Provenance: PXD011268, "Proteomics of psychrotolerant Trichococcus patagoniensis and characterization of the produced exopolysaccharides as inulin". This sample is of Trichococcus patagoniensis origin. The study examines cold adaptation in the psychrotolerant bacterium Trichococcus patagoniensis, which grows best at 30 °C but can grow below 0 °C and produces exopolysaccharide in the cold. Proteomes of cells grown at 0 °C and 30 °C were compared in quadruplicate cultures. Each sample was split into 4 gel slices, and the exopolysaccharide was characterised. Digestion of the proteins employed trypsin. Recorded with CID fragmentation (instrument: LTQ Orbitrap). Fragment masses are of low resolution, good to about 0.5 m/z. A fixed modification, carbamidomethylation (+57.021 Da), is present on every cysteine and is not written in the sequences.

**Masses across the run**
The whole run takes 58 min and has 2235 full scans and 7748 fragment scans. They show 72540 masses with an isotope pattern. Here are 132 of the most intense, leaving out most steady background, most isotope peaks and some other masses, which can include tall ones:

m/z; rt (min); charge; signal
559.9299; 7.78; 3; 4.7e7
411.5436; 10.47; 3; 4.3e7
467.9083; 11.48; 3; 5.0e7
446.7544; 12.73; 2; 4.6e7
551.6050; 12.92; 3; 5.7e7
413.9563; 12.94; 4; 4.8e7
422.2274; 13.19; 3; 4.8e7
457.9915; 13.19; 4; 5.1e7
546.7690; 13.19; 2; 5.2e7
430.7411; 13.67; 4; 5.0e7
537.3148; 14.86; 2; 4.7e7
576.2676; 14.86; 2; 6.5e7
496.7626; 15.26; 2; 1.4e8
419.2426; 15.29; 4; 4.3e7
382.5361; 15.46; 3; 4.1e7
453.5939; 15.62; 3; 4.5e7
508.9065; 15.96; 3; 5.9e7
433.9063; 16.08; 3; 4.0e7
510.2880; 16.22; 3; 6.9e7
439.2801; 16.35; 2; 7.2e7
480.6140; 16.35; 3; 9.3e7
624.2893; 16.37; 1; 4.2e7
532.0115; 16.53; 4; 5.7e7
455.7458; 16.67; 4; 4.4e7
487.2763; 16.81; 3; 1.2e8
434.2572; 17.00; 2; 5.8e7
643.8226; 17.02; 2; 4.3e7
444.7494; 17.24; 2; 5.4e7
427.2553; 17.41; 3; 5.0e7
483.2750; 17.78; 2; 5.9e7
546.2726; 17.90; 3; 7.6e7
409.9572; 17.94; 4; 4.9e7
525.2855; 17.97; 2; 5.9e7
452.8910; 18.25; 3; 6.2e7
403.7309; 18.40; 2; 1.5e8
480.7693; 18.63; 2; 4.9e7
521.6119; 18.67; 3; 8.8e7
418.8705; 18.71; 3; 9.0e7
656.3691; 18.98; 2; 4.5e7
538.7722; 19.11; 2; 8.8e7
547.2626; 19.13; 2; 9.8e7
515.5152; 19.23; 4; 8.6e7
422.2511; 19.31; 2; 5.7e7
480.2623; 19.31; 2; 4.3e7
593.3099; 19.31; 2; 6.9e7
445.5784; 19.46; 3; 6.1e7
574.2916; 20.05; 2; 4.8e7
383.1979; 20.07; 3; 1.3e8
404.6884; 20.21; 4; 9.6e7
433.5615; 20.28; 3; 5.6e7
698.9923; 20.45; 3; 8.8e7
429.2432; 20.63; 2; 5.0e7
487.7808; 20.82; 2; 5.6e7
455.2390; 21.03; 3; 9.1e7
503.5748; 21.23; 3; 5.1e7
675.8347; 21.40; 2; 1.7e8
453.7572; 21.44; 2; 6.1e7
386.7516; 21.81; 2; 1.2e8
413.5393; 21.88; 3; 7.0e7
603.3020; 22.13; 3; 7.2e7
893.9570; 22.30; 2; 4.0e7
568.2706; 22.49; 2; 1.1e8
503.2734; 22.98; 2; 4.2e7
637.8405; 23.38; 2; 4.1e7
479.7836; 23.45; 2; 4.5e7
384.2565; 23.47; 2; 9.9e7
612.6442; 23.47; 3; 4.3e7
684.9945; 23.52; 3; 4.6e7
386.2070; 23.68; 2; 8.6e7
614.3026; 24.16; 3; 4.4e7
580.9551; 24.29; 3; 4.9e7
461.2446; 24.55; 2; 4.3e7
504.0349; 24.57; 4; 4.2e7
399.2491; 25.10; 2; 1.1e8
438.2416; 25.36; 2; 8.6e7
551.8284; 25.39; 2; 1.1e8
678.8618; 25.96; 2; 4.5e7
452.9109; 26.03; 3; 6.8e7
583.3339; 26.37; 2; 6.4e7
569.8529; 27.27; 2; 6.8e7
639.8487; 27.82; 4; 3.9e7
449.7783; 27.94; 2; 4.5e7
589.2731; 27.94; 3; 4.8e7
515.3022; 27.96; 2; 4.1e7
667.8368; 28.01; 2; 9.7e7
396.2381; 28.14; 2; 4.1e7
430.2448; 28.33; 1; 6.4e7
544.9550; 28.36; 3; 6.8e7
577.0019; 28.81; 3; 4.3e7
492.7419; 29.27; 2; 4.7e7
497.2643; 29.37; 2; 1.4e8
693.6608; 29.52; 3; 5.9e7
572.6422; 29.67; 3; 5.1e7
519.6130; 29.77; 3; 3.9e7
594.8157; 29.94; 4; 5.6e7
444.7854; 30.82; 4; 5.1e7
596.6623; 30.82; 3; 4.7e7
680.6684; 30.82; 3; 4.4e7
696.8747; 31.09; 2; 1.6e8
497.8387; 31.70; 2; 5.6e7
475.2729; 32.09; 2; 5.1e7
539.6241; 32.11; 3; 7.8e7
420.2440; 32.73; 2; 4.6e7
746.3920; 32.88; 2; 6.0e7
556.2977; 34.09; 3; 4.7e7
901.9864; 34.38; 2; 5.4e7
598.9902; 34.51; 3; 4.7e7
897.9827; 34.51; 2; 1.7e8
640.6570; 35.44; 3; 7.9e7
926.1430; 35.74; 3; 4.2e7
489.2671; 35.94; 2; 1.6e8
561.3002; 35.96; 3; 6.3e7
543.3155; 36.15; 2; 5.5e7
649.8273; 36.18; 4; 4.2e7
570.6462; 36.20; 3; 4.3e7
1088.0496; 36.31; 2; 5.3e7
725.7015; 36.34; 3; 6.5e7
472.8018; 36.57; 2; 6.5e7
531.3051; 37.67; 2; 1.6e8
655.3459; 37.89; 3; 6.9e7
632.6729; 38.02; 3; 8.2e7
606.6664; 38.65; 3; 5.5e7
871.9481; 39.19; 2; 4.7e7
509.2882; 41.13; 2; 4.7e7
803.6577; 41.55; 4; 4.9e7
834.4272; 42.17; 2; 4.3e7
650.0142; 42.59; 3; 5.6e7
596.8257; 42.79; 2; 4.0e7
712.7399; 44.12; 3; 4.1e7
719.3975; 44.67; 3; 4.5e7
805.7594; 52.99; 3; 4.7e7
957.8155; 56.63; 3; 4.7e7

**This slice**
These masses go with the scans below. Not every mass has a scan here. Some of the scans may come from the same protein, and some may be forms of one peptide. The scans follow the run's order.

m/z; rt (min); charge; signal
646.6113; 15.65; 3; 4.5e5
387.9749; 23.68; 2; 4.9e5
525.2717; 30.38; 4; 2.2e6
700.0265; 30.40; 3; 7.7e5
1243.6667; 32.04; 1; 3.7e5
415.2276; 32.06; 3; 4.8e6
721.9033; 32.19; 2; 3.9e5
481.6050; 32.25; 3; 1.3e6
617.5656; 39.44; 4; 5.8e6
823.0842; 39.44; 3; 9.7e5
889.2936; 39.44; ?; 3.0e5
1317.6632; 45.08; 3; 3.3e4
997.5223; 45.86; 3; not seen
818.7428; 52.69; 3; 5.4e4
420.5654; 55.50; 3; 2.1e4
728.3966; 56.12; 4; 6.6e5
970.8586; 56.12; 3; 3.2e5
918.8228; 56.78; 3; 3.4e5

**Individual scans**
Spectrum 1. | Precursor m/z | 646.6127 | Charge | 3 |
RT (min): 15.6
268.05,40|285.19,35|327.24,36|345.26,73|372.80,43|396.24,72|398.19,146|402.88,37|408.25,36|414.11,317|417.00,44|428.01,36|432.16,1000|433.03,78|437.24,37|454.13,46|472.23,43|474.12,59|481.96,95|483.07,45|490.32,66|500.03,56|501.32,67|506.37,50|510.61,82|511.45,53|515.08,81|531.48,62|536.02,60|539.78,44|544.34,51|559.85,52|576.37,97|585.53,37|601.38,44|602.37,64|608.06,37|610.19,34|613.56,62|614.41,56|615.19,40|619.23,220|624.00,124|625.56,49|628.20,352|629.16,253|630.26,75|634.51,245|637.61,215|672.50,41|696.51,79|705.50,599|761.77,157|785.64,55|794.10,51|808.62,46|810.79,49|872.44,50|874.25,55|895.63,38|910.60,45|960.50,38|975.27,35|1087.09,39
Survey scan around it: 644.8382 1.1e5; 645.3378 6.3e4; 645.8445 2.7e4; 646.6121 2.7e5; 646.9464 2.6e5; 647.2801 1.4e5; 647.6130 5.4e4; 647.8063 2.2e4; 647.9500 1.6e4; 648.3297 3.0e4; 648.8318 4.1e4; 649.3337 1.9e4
Peak annotations: 432.16 [y4], 576.37 [y6 +SG], 624.00 [y11^2], 761.77 [y13^2 +LY], 481.96 [y9-H2O^2], 398.19 [b4-H2O], 705.50 [y7 or y12^2], 433.03 [y4 iso1]
Leading candidate: EGNDLYHEM[+15.9949]QESGVGEK (probable)
Protein: ATP synthase subunit beta (atpD, A0A2T5IN88)

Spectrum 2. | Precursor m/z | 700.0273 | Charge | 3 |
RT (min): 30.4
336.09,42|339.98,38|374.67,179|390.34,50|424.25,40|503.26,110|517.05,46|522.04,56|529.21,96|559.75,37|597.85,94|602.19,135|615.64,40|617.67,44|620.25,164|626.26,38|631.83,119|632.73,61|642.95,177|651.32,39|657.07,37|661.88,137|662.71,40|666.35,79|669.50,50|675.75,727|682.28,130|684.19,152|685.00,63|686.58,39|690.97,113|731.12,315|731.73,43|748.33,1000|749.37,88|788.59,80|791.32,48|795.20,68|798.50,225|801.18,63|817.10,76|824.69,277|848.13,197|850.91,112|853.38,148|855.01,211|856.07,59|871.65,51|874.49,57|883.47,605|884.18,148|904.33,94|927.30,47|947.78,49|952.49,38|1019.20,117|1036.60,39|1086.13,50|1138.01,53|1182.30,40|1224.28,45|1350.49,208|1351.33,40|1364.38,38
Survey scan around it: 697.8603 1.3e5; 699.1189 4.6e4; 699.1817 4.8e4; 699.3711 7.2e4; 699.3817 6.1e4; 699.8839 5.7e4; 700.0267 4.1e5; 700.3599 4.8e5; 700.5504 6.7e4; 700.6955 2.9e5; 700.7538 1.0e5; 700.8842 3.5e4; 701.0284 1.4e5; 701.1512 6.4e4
Peak annotations: 522.04 [y4], 651.32 [y5 +E], 748.33 [y6 +P], 374.67 [y6^2], 424.25 [y7^2 +V], 904.33 [y8 +G], 1019.20 [y9 +D], 1182.30 [y10 +Y], 684.19 [y12^2 +GK], 798.50 [y14^2 +VE], 855.01 [y15^2 +I], 883.47 [y16^2 +G], 631.83 [y17^3 +K], 503.26 [b5], 602.19 [b6 +V], 731.12 [b7 +E], 597.85 [b11^2], 1350.49 [b13 +GV], 675.75 [b13^2], 853.38 [b16^2 +PEE], 749.37 [y6 iso1], 1351.33 [b13 iso1]
Leading candidate: GFKGIVEGKYDGVPEEAFR (secure)
Protein: ATP synthase subunit beta (atpD, A0A2T5IN88)

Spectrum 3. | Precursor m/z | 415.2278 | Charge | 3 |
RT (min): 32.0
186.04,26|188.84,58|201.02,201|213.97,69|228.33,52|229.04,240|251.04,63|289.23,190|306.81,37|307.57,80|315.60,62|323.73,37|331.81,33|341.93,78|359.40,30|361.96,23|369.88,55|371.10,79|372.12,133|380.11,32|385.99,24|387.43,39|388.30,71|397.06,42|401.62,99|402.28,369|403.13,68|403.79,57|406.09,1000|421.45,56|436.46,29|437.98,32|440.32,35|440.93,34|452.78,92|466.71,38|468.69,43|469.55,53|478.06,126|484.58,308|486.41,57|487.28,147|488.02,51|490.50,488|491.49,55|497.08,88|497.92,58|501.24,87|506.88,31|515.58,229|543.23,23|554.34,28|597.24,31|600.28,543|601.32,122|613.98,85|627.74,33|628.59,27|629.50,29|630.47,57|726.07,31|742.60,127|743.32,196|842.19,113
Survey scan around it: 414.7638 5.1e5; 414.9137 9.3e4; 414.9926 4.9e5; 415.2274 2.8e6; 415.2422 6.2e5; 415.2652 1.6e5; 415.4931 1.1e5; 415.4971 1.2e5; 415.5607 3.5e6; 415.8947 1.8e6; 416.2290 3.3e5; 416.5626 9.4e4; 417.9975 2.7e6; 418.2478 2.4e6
Peak annotations: 289.23 [y2 +NR], 402.28 [y3 +L], 501.24 [y4 +V], 315.60 [y5^2 +E], 380.11 [y6^2 +E], 487.28 [y8^2 +TI], 515.58 [y9^2 +G], 213.97 [b2 +NV], 743.32 [b7], 842.19 [b8 +V], 186.04 [a2], 372.12 [b4 or b7^2], 478.06 [b9^2 or y8-H2O^2], 403.13 [y3 iso1]
Leading candidate: NVGTIEEVLNR (secure)
Protein: ATP synthase subunit beta (atpD, A0A2T5IN88)

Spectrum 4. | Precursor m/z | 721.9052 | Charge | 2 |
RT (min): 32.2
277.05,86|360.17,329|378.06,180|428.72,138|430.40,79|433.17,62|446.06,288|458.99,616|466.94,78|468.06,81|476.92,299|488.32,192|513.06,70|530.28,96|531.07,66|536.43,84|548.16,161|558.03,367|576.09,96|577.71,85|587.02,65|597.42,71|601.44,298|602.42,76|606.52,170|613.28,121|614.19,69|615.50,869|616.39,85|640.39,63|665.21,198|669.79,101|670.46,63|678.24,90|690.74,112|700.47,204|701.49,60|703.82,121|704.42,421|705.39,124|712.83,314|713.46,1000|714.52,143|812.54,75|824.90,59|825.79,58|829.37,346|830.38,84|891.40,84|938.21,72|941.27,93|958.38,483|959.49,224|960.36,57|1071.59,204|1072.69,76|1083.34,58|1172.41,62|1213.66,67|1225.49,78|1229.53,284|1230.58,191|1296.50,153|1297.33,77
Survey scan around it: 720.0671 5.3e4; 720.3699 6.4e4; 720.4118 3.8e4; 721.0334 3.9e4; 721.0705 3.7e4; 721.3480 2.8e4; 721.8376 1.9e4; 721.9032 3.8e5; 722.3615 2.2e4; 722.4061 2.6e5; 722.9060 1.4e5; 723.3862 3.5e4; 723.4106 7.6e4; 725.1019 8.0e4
Compared with scan 3, this peptide measures about 199.13 Da heavier. Moved by the same mass, divided by the ion's charge: that scan's y2 to 488.32 (y4 here), y3 to 601.44 (y5 here), y4 to 700.47 (y6 here), y8^2 to 587.02 (y10^2 here), y9^2 to 615.50 (y11^2 here).
Peak annotations: 488.32 [y4], 601.44 [y5 +L], 700.47 [y6 +V], 829.37 [y7 +E], 958.38 [y8 +E], 1071.59 [y9 +I], 536.43 [y9^2], 1172.41 [y10 +T], 587.02 [y10^2], 1229.53 [y11 +G], 615.50 [y11^2], 665.21 [y12^2 +V], 1225.49 [b11], 613.28 [b11^2], 1296.50 [b12 +A], 812.54 [y7-NH3], 468.06 [b5-NH3], 597.42 [b6-NH3], 712.83 [precursor-H2O^2], 602.42 [y5 iso1], 701.49 [y6 iso1], 830.38 [y7 iso1], 959.49 [y8 iso1], 1072.69 [y9 iso1], 1230.58 [y11 iso1], 1297.33 [b12 iso1]
Leading candidate: NVGTIEEVLNRAK (secure)
Protein: ATP synthase subunit beta (atpD, A0A2T5IN88)

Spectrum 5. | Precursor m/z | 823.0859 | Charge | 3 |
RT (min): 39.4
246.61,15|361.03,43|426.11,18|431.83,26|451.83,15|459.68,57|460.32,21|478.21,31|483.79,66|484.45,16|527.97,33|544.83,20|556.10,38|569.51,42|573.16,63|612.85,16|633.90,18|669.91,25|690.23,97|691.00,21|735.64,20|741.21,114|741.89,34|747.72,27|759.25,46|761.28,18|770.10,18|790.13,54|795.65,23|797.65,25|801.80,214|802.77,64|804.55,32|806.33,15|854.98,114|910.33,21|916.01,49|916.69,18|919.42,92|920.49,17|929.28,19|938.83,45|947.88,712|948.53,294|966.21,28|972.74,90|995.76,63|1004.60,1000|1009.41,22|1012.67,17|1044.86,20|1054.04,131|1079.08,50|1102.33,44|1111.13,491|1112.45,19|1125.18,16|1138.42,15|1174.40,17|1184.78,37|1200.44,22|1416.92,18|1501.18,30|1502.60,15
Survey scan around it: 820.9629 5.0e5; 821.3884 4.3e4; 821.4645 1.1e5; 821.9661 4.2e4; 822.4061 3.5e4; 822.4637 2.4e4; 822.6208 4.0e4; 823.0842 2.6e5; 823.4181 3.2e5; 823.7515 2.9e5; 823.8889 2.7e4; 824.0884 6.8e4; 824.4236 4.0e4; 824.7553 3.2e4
Peak annotations: 478.21 [y3 +FRR], 966.21 [y7], 483.79 [y7^2], 690.23 [y11^2], 747.72 [y12^2 +D], 804.55 [y13^2 +I], 854.98 [y14^2 +T], 919.42 [y15^2 +E], 947.88 [y16^2 +G], 1004.60 [y17^2 +L], 1054.04 [y18^2 +V], 1111.13 [y19^2 +N], 1184.78 [y20^2 +F], 790.13 [y20^3], 361.03 [b3 +VFN], 573.16 [b5 +VL], 759.25 [b7 +GE], 910.33 [y15-H2O^2], 938.83 [y16-H2O^2], 1044.86 [y18-H2O^2], 741.21 [b7-H2O or y19^3]
Leading candidate: VFNVLGETIDLKGDM[+15.9949]PEDFRR (secure)
Protein: ATP synthase subunit beta (atpD, A0A2T5IN88)

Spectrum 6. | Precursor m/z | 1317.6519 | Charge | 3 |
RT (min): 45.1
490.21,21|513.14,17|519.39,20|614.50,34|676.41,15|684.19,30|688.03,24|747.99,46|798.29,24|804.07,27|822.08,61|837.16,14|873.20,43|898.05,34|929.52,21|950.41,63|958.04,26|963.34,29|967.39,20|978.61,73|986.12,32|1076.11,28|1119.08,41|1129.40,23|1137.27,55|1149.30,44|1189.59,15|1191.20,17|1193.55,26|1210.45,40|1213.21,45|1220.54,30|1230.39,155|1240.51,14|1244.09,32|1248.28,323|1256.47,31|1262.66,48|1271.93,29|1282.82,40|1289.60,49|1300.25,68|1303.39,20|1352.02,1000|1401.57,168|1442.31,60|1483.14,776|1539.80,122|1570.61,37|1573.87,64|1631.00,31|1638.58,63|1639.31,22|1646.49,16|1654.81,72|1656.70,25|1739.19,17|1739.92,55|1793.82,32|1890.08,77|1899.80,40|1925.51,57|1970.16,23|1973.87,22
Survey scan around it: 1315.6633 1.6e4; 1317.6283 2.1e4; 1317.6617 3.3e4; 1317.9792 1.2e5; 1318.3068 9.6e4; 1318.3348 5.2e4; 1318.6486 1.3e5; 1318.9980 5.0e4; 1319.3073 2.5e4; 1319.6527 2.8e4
Peak annotations: 804.07 [y7], 963.34 [y18^2], 1210.45 [y22^2], 1352.02 [y25^2 +PAD], 1401.57 [y26^2 +V], 1483.14 [y27^2 +Y], 1539.80 [y28^2 +I], 1639.31 [y30^2 +QA], 873.20 [b9], 986.12 [b10 +I], 1149.30 [b11 +Y], 1248.28 [b12 +V], 1646.49 [b16], 1230.39 [b12-H2O]
Leading candidate: DGSITSIQAIYVPADDYTDPAPATTFAHLDATTNLER (probable)
Protein: ATP synthase subunit beta (atpD, A0A2T5IN88)

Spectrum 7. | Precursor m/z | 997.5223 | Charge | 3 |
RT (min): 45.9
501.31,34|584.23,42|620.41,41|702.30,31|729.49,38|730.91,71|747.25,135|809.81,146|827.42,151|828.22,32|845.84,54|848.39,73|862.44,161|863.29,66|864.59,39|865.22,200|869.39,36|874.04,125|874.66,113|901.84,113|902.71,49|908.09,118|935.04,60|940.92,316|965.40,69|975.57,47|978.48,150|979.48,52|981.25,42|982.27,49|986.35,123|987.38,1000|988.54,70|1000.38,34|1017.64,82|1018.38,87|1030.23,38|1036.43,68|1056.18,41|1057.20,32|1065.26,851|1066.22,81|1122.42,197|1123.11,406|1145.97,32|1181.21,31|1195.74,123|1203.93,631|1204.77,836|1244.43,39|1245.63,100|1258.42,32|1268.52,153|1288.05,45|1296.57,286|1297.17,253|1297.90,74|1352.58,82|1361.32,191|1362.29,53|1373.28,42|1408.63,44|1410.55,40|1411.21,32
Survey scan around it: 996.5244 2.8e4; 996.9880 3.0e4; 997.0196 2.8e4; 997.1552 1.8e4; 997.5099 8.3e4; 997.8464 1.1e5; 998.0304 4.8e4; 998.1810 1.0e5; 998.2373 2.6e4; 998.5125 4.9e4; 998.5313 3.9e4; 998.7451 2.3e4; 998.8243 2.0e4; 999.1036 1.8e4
Peak annotations: 501.31 [y4], 809.81 [y14^2], 874.04 [y15^2 +E], 987.38 [y17^2 +PE], 1036.43 [y18^2 +V], 1065.26 [y19^2 +G], 1122.42 [y20^2 +D], 1203.93 [y21^2 +Y], 1268.52 [y22^2 +K], 1296.57 [y23^2 +G], 1361.32 [y24^2 +E], 908.09 [y24^3], 1410.55 [y25^2 +V], 940.92 [y25^3], 584.23 [b6], 747.25 [b7 +Y], 862.44 [b8 +D], 1018.38 [b10 +GV], 1244.43 [b12 +PE], 874.66 [b16^2], 1181.21 [b22^2], 1245.63 [b23^2 +E], 1408.63 [b26^2 +VLN], 1352.58 [y24-NH3^2 or y24-H2O^2], 863.29 [b8 iso1]
Leading candidate: GIVEGKYDGVPEEAFRNVGTIEEVLNR (secure)
Protein: ATP synthase subunit beta (atpD, A0A2T5IN88)

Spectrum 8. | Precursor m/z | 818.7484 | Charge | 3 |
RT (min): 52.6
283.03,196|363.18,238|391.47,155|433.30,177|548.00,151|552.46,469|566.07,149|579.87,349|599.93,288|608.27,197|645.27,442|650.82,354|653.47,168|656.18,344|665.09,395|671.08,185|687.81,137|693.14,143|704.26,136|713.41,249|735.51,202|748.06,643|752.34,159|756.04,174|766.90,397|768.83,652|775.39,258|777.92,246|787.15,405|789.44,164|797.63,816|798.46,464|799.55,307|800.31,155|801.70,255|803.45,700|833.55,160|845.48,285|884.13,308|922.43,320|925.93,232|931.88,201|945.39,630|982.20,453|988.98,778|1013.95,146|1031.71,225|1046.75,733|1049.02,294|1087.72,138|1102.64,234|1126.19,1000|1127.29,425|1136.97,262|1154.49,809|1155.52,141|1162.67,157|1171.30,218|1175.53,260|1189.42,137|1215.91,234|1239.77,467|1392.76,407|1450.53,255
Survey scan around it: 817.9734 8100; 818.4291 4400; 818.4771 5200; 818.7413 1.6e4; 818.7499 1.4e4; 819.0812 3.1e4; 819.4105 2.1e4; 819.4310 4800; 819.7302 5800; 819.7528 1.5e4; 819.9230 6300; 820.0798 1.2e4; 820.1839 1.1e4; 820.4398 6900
Peak annotations: 363.18 [y3 +SEK], 922.43 [y8], 1239.77 [y11 +LGM[+15.9949]], 768.83 [y14^2 +IAI], 1031.71 [b8], 1102.64 [b9 +A], 608.27 [b10^2 +I], 665.09 [b11^2 +L], 766.90 [b13^2 +GM[+15.9949]], 945.39 [b16^2 +DEL], 988.98 [b17^2 +S], 1046.75 [b18^2 +D], 1154.49 [b20^2 +SE], 789.44 [y7-H2O]
Leading candidate: YRELQDIIAILGM[+15.9949]DELSDSEK (secure)
Protein: ATP synthase subunit beta (atpD, A0A2T5IN88)

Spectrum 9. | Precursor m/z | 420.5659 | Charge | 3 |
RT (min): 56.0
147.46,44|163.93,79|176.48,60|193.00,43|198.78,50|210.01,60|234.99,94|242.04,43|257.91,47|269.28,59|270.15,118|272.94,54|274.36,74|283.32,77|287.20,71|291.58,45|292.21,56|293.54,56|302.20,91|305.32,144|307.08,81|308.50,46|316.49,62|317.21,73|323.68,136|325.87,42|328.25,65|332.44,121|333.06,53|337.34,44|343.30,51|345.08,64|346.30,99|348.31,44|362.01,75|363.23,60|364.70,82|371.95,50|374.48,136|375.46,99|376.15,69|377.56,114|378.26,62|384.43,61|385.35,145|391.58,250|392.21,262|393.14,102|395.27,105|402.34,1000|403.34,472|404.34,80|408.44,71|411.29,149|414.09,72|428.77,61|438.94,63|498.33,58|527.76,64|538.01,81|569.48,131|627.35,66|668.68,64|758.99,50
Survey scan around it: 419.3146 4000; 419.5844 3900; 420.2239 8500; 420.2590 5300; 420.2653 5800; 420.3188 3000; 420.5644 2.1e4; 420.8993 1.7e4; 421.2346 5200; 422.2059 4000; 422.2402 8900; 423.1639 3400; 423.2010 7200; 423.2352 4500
Peak annotations: -
Leading candidate: unidentified

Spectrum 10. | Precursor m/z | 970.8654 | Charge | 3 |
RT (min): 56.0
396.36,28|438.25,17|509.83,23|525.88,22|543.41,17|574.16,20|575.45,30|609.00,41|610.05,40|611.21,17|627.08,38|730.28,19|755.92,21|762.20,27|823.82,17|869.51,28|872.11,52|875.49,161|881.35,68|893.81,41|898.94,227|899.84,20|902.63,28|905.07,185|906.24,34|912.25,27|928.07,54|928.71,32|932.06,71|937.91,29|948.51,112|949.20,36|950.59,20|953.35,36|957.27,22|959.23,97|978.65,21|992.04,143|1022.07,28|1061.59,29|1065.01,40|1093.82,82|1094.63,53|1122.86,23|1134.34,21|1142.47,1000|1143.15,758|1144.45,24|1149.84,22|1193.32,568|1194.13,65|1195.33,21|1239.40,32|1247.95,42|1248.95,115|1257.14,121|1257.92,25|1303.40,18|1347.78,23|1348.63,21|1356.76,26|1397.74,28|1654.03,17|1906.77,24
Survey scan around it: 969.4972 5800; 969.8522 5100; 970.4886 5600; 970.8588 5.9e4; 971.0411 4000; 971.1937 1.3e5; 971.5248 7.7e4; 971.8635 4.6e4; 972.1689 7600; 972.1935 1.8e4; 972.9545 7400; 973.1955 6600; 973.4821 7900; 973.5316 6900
Peak annotations: 948.51 [y18^2], 992.04 [y19^2 +S], 1093.82 [y21^2 +GF], 1142.47 [y22^2 +P], 1193.32 [y23^2 +T], 1257.14 [y24^2 +Q], 905.07 [y26^3 +AQ], 525.88 [b5], 627.08 [b6 +T], 928.07 [b9 +PGF], 1143.15 [b12 +SGA], 1247.95 [y24-H2O^2], 609.00 [b6-H2O], 898.94 [y26-NH3^3 or y26-H2O^3]
Leading candidate: VVAQQTPGFSGADLENLLNEAALVAARR (probable)
Protein: ATP-dependent zinc metalloprotease FtsH (ftsH, A0A2T5IPB1)

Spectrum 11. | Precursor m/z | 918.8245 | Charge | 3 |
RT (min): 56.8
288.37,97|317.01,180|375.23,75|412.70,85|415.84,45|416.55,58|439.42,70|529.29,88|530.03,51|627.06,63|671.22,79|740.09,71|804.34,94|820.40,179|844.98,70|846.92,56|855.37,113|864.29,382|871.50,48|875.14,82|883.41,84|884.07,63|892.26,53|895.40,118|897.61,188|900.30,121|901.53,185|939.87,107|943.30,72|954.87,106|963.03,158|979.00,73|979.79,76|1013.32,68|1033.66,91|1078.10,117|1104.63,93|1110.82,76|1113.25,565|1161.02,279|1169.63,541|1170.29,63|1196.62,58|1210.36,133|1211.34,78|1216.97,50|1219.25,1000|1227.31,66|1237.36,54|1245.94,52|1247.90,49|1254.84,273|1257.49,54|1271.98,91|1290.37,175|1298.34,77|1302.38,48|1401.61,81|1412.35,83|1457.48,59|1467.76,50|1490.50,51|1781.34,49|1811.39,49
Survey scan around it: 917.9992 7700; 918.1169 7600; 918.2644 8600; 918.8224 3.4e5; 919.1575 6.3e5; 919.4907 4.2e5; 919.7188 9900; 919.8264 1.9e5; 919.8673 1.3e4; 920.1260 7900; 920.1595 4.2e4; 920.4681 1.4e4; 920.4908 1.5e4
Peak annotations: 317.01 [y3 +AAR], 529.29 [y5 +LV], 671.22 [y7 +AA], 1254.84 [y12], 864.29 [b17^2], 1078.10 [b21^2], 1113.25 [b22^2 +A], 1169.63 [b23^2 +L], 1219.25 [b24^2 +V], 740.09 [y14-H2O^2], 855.37 [b17-H2O^2], 1033.66 [b20-H2O^2], 1104.63 [b22-H2O^2], 1161.02 [b23-H2O^2], 900.30 [a9]
Leading candidate: VVAQQTPGFSGADLENLLNEAALVAAR (uncertain)
Protein: ATP-dependent zinc metalloprotease FtsH (ftsH, A0A2T5IPB1), if the peptide is right

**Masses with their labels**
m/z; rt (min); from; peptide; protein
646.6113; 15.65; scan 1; EGNDLYHEM[+15.9949]QESGVGEK; atpD
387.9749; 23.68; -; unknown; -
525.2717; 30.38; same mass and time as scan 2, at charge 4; GFKGIVEGKYDGVPEEAFR; atpD
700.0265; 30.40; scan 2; GFKGIVEGKYDGVPEEAFR; atpD
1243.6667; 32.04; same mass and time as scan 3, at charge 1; NVGTIEEVLNR; atpD
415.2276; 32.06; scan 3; NVGTIEEVLNR; atpD
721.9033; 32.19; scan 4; NVGTIEEVLNRAK; atpD
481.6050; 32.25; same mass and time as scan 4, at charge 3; NVGTIEEVLNRAK; atpD
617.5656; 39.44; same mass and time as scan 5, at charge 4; VFNVLGETIDLKGDM[+15.9949]PEDFRR; atpD
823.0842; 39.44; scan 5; VFNVLGETIDLKGDM[+15.9949]PEDFRR; atpD
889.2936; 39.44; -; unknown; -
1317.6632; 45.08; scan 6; DGSITSIQAIYVPADDYTDPAPATTFAHLDATTNLER; atpD
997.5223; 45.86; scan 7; GIVEGKYDGVPEEAFRNVGTIEEVLNR; atpD
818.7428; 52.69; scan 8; YRELQDIIAILGM[+15.9949]DELSDSEK; atpD
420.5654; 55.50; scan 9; unknown; -
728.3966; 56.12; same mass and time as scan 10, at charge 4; VVAQQTPGFSGADLENLLNEAALVAARR; ftsH
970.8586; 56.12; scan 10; VVAQQTPGFSGADLENLLNEAALVAARR; ftsH
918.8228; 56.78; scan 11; VVAQQTPGFSGADLENLLNEAALVAAR (uncertain); ftsH, if the peptide is right

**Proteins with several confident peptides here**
- Scans 1, 2, 3, 4, 5, 6, 7 and 8: 8 peptides of ATP synthase subunit beta (atpD, A0A2T5IN88). These scans cover residues 97-117, 196-212, 299-335, 379-399 and 438-469 of its 477 residues.